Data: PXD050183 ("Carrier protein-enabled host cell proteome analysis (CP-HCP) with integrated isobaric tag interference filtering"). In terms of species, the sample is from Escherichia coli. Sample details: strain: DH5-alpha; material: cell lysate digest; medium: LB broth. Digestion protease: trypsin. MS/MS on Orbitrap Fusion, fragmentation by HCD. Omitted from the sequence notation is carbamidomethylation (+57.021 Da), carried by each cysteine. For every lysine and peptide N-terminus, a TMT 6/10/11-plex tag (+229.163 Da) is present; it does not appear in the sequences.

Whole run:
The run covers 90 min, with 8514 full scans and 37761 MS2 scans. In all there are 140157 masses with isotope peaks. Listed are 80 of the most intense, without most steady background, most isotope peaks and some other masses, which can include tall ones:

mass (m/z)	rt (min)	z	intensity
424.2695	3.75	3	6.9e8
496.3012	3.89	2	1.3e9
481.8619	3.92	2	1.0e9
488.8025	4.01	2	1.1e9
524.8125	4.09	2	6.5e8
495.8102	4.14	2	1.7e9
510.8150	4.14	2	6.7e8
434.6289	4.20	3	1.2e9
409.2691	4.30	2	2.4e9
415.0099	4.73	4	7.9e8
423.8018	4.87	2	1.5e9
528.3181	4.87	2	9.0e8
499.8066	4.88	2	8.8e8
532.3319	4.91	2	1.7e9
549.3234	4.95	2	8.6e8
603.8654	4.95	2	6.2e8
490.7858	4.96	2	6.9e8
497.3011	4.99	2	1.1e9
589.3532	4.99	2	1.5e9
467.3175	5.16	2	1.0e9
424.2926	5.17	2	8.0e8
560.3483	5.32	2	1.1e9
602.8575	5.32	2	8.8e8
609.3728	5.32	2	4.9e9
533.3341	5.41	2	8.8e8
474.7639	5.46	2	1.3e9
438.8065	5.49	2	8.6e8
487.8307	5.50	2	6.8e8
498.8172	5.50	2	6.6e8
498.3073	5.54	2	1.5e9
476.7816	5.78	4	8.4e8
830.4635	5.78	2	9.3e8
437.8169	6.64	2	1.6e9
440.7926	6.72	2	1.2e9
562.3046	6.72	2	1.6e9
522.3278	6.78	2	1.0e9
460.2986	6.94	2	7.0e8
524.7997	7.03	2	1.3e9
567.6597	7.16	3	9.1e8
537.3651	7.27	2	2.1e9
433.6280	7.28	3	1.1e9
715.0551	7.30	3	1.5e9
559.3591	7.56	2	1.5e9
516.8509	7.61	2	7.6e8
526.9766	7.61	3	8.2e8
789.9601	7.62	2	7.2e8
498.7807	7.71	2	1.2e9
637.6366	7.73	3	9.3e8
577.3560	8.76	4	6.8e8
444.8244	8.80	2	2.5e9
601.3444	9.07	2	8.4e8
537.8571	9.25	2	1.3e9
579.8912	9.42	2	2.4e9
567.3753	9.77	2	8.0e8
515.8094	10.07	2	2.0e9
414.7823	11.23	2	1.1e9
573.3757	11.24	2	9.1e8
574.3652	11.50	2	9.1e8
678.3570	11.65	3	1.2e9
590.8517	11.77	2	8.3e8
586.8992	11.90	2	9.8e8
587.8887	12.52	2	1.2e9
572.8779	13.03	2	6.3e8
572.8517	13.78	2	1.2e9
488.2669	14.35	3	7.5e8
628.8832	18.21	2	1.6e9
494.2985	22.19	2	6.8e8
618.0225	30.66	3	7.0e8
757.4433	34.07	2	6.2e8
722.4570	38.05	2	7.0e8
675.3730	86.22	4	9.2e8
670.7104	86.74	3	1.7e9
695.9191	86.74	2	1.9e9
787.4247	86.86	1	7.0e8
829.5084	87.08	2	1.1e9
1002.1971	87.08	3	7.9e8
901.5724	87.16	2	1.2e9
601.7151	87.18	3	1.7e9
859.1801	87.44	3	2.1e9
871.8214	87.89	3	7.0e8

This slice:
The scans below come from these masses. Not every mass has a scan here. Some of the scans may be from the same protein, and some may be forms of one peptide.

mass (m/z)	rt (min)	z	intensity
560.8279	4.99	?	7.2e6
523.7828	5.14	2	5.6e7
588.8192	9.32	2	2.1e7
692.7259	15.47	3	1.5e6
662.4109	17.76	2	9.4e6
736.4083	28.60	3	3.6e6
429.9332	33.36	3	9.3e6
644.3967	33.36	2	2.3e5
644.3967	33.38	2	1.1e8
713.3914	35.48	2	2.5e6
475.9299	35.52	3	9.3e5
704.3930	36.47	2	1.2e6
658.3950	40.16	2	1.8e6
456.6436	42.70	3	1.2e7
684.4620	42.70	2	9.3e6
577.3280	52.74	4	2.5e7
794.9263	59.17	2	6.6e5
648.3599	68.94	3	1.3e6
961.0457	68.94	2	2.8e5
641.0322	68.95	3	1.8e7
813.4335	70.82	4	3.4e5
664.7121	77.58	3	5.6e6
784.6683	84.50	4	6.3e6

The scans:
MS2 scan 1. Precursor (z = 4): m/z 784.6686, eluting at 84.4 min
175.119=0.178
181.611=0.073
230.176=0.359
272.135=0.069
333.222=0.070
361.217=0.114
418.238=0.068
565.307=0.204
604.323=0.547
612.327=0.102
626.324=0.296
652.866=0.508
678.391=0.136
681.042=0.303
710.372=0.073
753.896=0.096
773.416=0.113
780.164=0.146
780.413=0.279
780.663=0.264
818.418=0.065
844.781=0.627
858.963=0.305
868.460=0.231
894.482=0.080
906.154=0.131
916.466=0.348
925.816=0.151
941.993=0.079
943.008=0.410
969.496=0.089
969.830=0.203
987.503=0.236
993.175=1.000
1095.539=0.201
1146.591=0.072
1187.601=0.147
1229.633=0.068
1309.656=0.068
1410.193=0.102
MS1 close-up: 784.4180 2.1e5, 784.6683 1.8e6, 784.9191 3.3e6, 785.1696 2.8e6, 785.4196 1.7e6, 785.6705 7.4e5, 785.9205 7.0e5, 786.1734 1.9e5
Labelled peaks: y1 +R at 175.119, y5 at 604.323, y7 +VD at 818.418, y9^2 +KE at 652.866, y11^2 +SD at 753.896, y14^2 +API at 894.482, y15^2 +P at 943.008, y16^3 +R at 681.042, y21^2 at 1229.633, y24^3 +GFI at 925.816, b1 +M at 361.217, b2 +G at 418.238, b3 +F at 565.307, b4 +I at 678.391, b9 at 1095.539, b10^2 +R at 626.324, b12^2 +PA at 710.372, b15^2 +PIS at 858.963, b16^2 +D at 916.466, b18^3 +KE at 773.416, b20^3 +VD at 844.781, b21^3 +A at 868.460, b22^3 +I at 906.154, y2-17 at 272.135, a1 at 333.222, precursor-18^4 at 780.164, precursor-17^4 at 780.413, precursor-17^4+i at 780.663
Peptide: MGFIGGTSDRPAPISDKEVDAIMNR - firm
Protein: Transcription termination/antitermination protein NusG (nusG, P0AFG1)

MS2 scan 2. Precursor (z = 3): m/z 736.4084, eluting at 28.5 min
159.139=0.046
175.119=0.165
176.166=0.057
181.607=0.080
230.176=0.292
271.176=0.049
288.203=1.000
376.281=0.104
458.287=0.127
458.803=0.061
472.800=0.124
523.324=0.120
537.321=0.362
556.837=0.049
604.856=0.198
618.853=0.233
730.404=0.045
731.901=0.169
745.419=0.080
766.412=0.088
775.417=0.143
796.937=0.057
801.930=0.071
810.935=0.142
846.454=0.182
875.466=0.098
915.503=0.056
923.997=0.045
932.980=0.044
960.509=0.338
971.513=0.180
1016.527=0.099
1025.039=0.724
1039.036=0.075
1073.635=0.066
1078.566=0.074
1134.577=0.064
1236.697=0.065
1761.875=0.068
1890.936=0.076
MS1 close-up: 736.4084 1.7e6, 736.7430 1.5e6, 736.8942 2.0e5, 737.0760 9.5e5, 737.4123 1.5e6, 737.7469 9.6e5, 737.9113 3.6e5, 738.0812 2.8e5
Labelled peaks: y1 +K at 376.281, y8^2 at 556.837, y16^2 at 923.997, b7-18 at 875.466, precursor-18^3 at 730.404
Peptide: MGFIGGTSDRPAPISDK - tentative
Protein: Transcription termination/antitermination protein NusG (nusG, P0AFG1), if the peptide is right

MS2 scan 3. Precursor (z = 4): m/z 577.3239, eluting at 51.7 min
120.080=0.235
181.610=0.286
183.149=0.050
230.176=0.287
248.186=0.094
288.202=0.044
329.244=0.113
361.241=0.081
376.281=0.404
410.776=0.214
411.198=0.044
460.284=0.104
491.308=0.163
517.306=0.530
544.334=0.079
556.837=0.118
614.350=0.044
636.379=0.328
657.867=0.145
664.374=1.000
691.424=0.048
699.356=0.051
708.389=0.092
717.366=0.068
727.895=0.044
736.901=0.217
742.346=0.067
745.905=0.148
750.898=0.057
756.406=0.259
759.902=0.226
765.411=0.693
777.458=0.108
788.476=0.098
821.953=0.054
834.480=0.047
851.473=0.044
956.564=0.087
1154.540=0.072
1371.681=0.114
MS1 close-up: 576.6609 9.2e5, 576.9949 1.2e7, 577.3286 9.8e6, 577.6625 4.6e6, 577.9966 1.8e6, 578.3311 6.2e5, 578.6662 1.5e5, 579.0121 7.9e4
Labelled peaks: y1 +K at 376.281, y2 +D at 491.308, y4 +IS at 691.424, y5 +P at 788.476, y7 +PA at 956.564, y8^2 +R at 556.837, y9^2 +D at 614.350, y10^2 +S at 657.867, y11^2 +T at 708.389, y12^2 +G at 736.901, y13^2 +G at 765.411, y14^2 +I at 821.953, b1 +V at 329.244, b2 +M at 460.284, b3 +G at 517.306, b4 +F at 664.374, b5 +I at 777.458, b6 +G at 834.480, b13^2 at 759.902, y12-18^2 at 727.895, y13-18^2 at 756.406, b13-18^2 at 750.898, a4 at 636.379, F immonium at 120.080
Peptide: VMGFIGGTSDRPAPISDK - firm
Protein: Transcription termination/antitermination protein NusG (nusG, P0AFG1)

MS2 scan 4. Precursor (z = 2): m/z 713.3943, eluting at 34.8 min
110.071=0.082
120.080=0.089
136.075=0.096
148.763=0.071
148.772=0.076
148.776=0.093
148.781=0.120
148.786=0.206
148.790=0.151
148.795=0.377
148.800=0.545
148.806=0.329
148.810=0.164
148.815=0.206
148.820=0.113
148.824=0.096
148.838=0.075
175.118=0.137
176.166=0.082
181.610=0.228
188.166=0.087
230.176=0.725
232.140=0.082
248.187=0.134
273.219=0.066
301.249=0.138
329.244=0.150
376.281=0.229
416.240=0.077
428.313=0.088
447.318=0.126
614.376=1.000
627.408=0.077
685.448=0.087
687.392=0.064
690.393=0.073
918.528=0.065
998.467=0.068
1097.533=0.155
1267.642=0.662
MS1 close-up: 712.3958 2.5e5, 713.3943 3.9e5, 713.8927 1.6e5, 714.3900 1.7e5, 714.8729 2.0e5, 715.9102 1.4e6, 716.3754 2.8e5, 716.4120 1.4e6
Labelled peaks: y1 +R at 175.118, y2 +G at 232.140, y9 at 998.467, y10 +V at 1097.533, b1 +V at 329.244, b2 +V at 428.313, b4 +QA at 627.408, b7 +FSG at 918.528, a1 at 301.249, F immonium at 120.080
Peptide: VVQAFSGFEGR - good
Protein: Transcription termination/antitermination protein NusG (nusG, P0AFG1)

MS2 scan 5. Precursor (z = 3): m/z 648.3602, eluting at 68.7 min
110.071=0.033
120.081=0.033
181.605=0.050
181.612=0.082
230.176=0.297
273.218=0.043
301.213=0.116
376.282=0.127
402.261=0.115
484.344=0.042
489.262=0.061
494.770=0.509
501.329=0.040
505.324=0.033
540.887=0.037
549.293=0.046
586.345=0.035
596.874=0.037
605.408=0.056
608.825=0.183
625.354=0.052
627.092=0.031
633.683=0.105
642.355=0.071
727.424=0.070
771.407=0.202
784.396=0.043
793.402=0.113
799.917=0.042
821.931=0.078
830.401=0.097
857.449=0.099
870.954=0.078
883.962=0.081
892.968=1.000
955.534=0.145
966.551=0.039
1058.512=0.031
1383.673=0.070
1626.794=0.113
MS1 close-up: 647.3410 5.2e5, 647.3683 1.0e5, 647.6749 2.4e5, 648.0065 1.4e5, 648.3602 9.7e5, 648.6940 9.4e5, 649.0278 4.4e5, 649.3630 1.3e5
Labelled peaks: y1 +K at 376.282, y2 +E at 505.324, y6 at 966.551, y8^2 +LD(na) at 608.825, y11^2 +PVE at 771.407, y12^2 +T at 821.931, b1 +A at 301.213, b2 +T at 402.261, b5 +PVE at 727.424, a1 at 273.218, precursor-18^3 at 642.355, F immonium at 120.081
Peptide: ATPVELDFSQVEK plus a sodium ion in place of a proton (+21.982 Da), site not determined - good
Protein: Transcription termination/antitermination protein NusG (nusG, P0AFG1)

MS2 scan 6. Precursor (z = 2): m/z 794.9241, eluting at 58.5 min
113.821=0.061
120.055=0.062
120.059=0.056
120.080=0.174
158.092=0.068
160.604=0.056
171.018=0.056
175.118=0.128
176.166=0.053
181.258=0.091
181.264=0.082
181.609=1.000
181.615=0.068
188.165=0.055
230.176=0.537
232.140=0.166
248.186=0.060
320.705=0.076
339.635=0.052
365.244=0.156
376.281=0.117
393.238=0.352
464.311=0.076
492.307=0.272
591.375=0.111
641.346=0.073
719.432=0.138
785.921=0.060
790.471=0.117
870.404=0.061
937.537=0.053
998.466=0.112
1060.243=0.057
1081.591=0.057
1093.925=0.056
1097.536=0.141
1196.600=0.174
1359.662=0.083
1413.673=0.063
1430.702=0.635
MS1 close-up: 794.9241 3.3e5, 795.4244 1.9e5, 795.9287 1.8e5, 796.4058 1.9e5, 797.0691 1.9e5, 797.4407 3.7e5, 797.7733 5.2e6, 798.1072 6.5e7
Relative to scan 4, this peptide measures about 163.06 Da heavier. The peaks in common include that scan's y1, y2, y9 and y10. Moved by the same mass: that scan's b1 to 492.307 (b2 here), b2 to 591.375 (b3 here), b4 to 790.471 (b5 here), b7 to 1081.591 (b8 here).
Labelled peaks: y1 +R at 175.118, y2 +G at 232.140, y8 at 870.404, y9 +Q at 998.466, y10 +V at 1097.536, y11 +V at 1196.600, b1 +Y at 393.238, b2 +V at 492.307, b3 +V at 591.375, b4 +Q at 719.432, b5 +A at 790.471, b6 +F at 937.537, b8 +SG at 1081.591, y1-17 at 158.092, a1 at 365.244, a2 at 464.311, precursor-18^2 at 785.921, F immonium at 120.080
Peptide: YVVQAFSGFEGR - firm
Protein: Transcription termination/antitermination protein NusG (nusG, P0AFG1)

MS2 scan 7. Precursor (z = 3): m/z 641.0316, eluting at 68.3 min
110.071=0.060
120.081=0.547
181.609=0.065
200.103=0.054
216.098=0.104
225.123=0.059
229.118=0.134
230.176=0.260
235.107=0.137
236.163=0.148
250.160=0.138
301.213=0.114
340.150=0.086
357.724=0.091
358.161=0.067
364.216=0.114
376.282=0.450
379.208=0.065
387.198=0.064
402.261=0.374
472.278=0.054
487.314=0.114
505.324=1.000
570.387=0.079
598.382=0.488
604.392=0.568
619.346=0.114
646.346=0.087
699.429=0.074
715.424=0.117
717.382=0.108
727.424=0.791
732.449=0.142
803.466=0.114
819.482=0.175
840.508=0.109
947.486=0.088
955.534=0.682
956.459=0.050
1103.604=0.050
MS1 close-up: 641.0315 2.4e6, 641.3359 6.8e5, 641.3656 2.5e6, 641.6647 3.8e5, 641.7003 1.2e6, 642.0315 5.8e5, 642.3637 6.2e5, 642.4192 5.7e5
Compared with scan 5, the neutral mass is about 21.99 Da lighter. The peaks in common include that scan's b1, b2, b5, y1 and y2.
Labelled peaks: y1 +K at 376.282, y2 +E at 505.324, y3 +V at 604.392, y4 +Q at 732.449, y5 +S at 819.482, b1 +A at 301.213, b2 +T at 402.261, b4 +PV at 598.382, b5 +E at 727.424, b6 +L at 840.508, b7 +D at 955.534, y2-18 at 487.314, y4-17 at 715.424, y4-18^2 at 357.724, a4 at 570.387, a5 at 699.429, F immonium at 120.081
Peptide: ATPVELDFSQVEK - firm
Protein: Transcription termination/antitermination protein NusG (nusG, P0AFG1)

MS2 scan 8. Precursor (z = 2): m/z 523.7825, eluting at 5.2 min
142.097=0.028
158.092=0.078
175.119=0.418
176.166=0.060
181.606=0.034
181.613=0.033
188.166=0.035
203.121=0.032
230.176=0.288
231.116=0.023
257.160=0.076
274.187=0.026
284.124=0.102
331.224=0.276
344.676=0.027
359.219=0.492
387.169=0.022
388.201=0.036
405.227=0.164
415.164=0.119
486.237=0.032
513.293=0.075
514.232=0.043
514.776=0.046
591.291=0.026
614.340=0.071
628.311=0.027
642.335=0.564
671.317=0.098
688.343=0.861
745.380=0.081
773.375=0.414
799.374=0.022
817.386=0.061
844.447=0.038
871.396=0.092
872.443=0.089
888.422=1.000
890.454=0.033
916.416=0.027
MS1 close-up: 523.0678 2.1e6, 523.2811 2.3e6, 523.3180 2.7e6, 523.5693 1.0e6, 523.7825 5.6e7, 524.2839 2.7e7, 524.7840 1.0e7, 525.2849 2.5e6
Labelled peaks: y1 +R at 175.119, y2 +V at 274.187, y3 +M at 405.227, y5 +GE at 591.291, y6 +P at 688.343, y6^2 at 344.676, b4 at 642.335, b5 +M at 773.375, b6 +V at 872.443, y1-17 at 158.092, y2-17 at 257.160, y3-17 at 388.201, y6-17 at 671.317, a6 at 844.447, precursor-18^2 at 514.776, int. MV-28 at 203.121, int. MV at 231.116, int. PGE at 284.124, int. PGEM at 415.164, int. PGEMV at 514.232
Peptide: EPGEMVR - firm
Protein: Transcription termination/antitermination protein NusG (nusG, P0AFG1)

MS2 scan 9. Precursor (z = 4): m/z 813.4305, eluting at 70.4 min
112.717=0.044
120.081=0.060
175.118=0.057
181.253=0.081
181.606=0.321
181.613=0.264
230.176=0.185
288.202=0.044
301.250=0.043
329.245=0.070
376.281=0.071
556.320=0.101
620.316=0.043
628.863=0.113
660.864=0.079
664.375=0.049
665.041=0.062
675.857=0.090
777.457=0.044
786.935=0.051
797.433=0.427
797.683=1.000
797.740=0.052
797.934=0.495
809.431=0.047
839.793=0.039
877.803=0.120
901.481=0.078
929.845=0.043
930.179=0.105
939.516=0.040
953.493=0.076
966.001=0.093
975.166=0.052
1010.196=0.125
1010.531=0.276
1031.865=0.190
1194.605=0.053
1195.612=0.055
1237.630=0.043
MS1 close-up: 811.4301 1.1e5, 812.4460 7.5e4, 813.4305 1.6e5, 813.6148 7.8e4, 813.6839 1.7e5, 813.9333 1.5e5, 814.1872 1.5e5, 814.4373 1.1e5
Against scan 3, this peptide measures about 944.43 Da heavier. The peaks in common include that scan's b4 and b5. Moved by the same mass, divided by the ion's charge: that scan's y13^2 to 1237.630 (y21^2 here).
Labelled peaks: y1 +R at 175.118, y5 at 620.316, y9^2 at 660.864, y21^2 at 1237.630, b4 at 664.375, b5 +I at 777.457, b10 at 1194.605, b11^2 +R at 675.857, b17^2 at 966.001, b21^3 at 877.803, b22^3 +A at 901.481, y5-64 at 556.320, y9-64^2 at 628.863, y12-18^2 at 809.431, precursor-64^4 at 797.433, F immonium at 120.081, precursor-64^4+i at 797.683, precursor-64^4+2i at 797.934, b10+i at 1195.612
Peptide: VMGFIGGTSDRPAPISDKEVDAIM(ox)NR - good
Protein: Transcription termination/antitermination protein NusG (nusG, P0AFG1)

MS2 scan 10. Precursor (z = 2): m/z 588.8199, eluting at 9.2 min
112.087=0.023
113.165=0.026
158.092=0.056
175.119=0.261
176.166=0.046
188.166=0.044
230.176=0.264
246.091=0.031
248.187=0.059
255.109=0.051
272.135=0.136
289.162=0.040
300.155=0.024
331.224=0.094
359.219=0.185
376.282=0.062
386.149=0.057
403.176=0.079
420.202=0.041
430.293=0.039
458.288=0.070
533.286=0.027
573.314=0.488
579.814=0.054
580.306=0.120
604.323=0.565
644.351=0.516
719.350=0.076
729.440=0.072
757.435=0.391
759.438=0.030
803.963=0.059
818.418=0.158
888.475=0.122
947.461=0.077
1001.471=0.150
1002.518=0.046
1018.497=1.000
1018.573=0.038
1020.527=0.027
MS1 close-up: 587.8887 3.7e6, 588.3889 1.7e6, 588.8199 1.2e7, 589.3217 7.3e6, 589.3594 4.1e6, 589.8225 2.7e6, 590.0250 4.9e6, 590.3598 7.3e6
Relative to scan 1, this peptide measures about 1959.02 Da lighter. Shared peaks include scan 1's y1, y5 and y7.
Labelled peaks: y1 +R at 175.119, y2 +N at 289.162, y3 +M at 420.202, y4 +I at 533.286, y5 +A at 604.323, y6 +D at 719.350, y7 +V at 818.418, b1 +E at 359.219, b2 +V at 458.288, b3 +D at 573.314, b4 +A at 644.351, b5 +I at 757.435, b6 +M at 888.475, b7 +N at 1002.518, y1-17 at 158.092, y2-17 at 272.135, y3-17 at 403.176, a1 at 331.224, a2 at 430.293, a5 at 729.440, precursor-18^2 at 579.814, precursor-17^2 at 580.306, int. MN at 246.091, int. DAI at 300.155, R-17 immonium at 112.087
Peptide: EVDAIMNR - firm
Protein: Transcription termination/antitermination protein NusG (nusG, P0AFG1)

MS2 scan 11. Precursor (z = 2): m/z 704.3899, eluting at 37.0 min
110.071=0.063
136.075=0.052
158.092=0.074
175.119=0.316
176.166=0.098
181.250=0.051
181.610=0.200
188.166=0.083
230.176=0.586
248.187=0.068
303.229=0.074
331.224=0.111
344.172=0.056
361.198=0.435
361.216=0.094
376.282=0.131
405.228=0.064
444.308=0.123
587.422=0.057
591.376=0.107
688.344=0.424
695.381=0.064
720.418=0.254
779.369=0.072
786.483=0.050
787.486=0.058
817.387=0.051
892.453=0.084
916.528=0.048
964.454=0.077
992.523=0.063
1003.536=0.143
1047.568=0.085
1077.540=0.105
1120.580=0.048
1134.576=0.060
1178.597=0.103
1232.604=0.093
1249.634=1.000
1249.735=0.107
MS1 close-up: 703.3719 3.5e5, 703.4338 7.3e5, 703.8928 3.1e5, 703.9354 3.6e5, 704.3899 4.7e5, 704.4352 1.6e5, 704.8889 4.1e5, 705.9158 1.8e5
Against scan 8, the neutral mass is about 361.21 Da heavier. The peaks in common include that scan's y1, y3 and y6. Moved by the same mass: that scan's b4 to 1003.536 (b7 here), b5 to 1134.576 (b8 here).
Labelled peaks: y1 +R at 175.119, y3 +MV at 405.228, y6 +PGE at 688.344, y7 +E at 817.387, y8 +F at 964.454, y9 +L at 1077.540, b1 +T at 331.224, b2 +L at 444.308, b3 +F at 591.376, b4 +E at 720.418, b7 +PGE at 1003.536, b8 +M at 1134.576, y1-17 at 158.092, a1 at 303.229, precursor-18^2 at 695.381
Peptide: TLFEPGEMVR - good
Protein: Transcription termination/antitermination protein NusG (nusG, P0AFG1)

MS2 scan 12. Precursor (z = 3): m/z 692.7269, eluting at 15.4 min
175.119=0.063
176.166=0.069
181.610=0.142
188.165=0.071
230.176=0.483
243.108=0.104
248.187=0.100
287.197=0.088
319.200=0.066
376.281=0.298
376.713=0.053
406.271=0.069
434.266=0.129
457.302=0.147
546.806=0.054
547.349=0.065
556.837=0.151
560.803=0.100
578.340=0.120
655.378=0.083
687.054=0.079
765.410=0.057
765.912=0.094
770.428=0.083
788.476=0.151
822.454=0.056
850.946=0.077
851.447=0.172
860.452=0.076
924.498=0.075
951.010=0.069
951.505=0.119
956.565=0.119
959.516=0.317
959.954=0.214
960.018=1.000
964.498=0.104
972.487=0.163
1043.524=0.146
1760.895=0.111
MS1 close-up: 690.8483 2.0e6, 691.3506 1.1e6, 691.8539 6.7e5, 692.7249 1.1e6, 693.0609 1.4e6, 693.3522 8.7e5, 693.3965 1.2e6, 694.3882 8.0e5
Compared with scan 3, the neutral mass is about 230.11 Da lighter. Shared peaks include scan 3's y1, y5, y7, y8^2 and y13^2. Moved by the same mass: that scan's b3 to 287.197 (b1 here), b4 to 434.266 (b2 here), b5 to 547.349 (b3 here).
Labelled peaks: y1 +K at 376.281, y3 +SD at 578.340, y5 +PI at 788.476, y7 +PA at 956.565, y8^2 +R at 556.837, y13^2 at 765.410, b1 +G at 287.197, b2 +F at 434.266, b3 +I at 547.349, b8 at 964.498, b9^2 +R at 560.803, b15^2 at 850.946, a2 at 406.271, precursor-17^3 at 687.054, y13^2+i at 765.912
Peptide: GFIGGTSDRPAPISDK - firm
Protein: Transcription termination/antitermination protein NusG (nusG, P0AFG1)

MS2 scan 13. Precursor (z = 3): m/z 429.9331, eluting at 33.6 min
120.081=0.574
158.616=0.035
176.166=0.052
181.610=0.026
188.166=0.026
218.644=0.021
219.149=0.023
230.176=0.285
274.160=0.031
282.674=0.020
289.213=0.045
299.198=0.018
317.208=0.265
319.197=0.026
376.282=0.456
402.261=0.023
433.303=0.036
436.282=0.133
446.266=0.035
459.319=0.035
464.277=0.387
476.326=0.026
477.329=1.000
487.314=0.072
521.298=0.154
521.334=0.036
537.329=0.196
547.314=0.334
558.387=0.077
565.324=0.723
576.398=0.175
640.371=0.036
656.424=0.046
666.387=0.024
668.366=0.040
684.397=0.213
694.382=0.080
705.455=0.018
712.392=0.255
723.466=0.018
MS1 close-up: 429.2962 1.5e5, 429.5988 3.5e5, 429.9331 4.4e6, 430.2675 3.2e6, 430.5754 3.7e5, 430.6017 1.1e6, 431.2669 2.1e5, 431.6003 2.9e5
Labelled peaks: y1 +K at 376.282, y2 +T at 477.329, y3 +V at 576.398, y4 +F at 723.466, b1 +S at 317.208, b2 +F at 464.277, b3 +T at 565.324, b4 +F at 712.392, y2-18 at 459.319, y3-18 at 558.387, y4-18 at 705.455, b2-18 at 446.266, b3-18 at 547.314, b4-18 at 694.382, a1 at 289.213, a2 at 436.282, a3 at 537.329, a4 at 684.397, F immonium at 120.081
Peptide: SFTFVTK - firm
Protein: Large ribosomal subunit protein uL11 (rplK, P0A7J9)

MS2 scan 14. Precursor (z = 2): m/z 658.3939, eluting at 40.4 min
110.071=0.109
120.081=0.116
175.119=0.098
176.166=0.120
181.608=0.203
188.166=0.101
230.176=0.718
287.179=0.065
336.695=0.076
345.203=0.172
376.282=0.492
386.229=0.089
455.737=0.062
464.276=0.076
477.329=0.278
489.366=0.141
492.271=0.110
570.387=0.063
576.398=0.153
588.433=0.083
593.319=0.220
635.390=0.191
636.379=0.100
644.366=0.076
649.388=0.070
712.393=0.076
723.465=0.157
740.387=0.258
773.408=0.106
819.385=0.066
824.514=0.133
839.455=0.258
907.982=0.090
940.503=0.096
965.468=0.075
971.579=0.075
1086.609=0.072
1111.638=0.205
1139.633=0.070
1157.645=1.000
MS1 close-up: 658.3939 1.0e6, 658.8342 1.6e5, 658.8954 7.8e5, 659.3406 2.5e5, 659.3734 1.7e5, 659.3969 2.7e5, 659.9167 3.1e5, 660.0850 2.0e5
Relative to scan 13, the neutral mass is about 28.00 Da heavier. The peaks in common include scan 13's y1, y2, y3 and y4. Moved by the same mass: that scan's b1 to 345.203, b2 to 492.271, b3 to 593.319, b4 to 740.387.
Labelled peaks: y1 +K at 376.282, y2 +T at 477.329, y3 +V at 576.398, y4 +F at 723.465, y5 +T at 824.514, y6 +F at 971.579, b1 +S(fo) at 345.203, b2 +F at 492.271, b3 +T at 593.319, b4 +F at 740.387, b5 +V at 839.455, b6 +T at 940.503, a2 at 464.276, a4 at 712.393, precursor-18^2 at 649.388, F immonium at 120.081
Peptide: S(fo)FTFVTK - good
Protein: Large ribosomal subunit protein uL11 (rplK, P0A7J9)

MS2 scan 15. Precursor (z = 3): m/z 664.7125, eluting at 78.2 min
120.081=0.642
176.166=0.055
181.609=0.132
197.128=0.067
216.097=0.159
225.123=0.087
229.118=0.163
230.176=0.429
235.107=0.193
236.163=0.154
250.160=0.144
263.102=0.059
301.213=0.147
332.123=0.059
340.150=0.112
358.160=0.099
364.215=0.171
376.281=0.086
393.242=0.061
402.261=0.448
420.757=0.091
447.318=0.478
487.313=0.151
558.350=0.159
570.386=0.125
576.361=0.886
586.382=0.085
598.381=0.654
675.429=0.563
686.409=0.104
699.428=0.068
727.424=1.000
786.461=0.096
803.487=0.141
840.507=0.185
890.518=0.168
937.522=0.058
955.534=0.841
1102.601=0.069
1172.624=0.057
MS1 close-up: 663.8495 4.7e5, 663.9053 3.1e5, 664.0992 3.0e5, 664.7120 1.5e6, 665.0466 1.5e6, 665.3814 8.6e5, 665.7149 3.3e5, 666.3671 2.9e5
Compared with scan 7, this peptide measures about 71.04 Da heavier. Shared peaks include that scan's b1, b2, b4, b5, b6 and b7. Shifted by that mass: that scan's y1 to 447.318 (y2 here), y2 to 576.361 (y3 here), y3 to 675.429 (y4 here), y4 to 803.487 (y5 here), y5 to 890.518 (y6 here).
Labelled peaks: y2 +KA at 447.318, y3 +E at 576.361, y4 +V at 675.429, y5 +Q at 803.487, y6 +S at 890.518, b1 +A at 301.213, b2 +T at 402.261, b4 +PV at 598.381, b5 +E at 727.424, b6 +L at 840.507, b7 +D at 955.534, b8 +F at 1102.601, y3-18 at 558.350, y5-17 at 786.461, y5-18^2 at 393.242, b7-18 at 937.522, a4 at 570.386, a5 at 699.428, int. PV at 197.128, int. SQ at 216.097, int. VE at 229.118, int. FS at 235.107, int. DF at 263.102, int. EK at 487.313, int. VEK at 586.382, F immonium at 120.081
Peptide: ATPVELDFSQVEKA - firm
Protein: Transcription termination/antitermination protein NusG (nusG, P0AFG1)

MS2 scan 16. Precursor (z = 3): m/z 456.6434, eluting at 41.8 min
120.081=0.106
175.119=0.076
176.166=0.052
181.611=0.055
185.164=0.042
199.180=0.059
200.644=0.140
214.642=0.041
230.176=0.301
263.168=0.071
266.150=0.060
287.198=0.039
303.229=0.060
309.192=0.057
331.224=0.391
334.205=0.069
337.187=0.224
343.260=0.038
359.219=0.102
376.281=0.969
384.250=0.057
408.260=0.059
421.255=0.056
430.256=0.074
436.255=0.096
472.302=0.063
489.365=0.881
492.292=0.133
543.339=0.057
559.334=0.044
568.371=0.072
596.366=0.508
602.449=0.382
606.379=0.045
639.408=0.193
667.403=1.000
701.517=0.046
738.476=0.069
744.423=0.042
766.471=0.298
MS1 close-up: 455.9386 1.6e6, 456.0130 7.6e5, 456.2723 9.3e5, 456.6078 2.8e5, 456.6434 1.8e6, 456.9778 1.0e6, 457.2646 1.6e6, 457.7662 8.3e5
Labelled peaks: y1 +K at 376.281, y2 +L at 489.365, y3 +L at 602.449, y4 +V at 701.517, b1 +T at 331.224, b4 +PPA at 596.366, b5 +A at 667.403, b6 +V at 766.471, a1 at 303.229, a4 at 568.371, a5 at 639.408, a6 at 738.476
Peptide: TPPAAVLLK - firm
Protein: Large ribosomal subunit protein uL11 (rplK, P0A7J9)

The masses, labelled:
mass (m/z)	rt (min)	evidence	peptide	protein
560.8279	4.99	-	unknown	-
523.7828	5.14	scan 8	EPGEMVR	nusG
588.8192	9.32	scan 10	EVDAIMNR	nusG
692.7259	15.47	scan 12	GFIGGTSDRPAPISDK	nusG
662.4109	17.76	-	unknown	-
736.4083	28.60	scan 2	MGFIGGTSDRPAPISDK (uncertain)	nusG, if the peptide is right
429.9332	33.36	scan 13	SFTFVTK	rplK
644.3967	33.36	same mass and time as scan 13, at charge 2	SFTFVTK	rplK
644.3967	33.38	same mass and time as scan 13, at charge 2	SFTFVTK	rplK
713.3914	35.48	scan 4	VVQAFSGFEGR	nusG
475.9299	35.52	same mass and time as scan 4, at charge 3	VVQAFSGFEGR	nusG
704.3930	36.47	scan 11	TLFEPGEMVR	nusG
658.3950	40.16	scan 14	S(fo)FTFVTK	rplK
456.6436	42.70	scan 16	TPPAAVLLK	rplK
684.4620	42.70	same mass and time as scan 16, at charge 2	TPPAAVLLK	rplK
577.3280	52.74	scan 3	VMGFIGGTSDRPAPISDK	nusG
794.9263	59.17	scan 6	YVVQAFSGFEGR	nusG
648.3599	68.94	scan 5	ATPVELDFSQVEK, carrying a sodium ion in place of a proton (+21.982 Da) at an undetermined site	nusG
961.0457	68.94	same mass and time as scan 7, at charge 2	ATPVELDFSQVEK	nusG
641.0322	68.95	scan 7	ATPVELDFSQVEK	nusG
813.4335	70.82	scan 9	VMGFIGGTSDRPAPISDKEVDAIM(ox)NR	nusG
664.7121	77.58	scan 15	ATPVELDFSQVEKA	nusG
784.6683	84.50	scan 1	MGFIGGTSDRPAPISDKEVDAIMNR	nusG

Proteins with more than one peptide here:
- Scans 1, 3, 4, 5, 6, 7, 8, 9, 10, 11, 12 and 15: 11 peptides of Transcription termination/antitermination protein NusG (nusG, P0AFG1). These scans cover residues 10-21, 89-114, 126-135 and 168-181 of its 181 residues. Scan 2 may belong here too.
- Scans 13, 14 and 16: 2 peptides of Large ribosomal subunit protein uL11 (rplK, P0A7J9). These scans cover residues 66-81 of its 142 residues.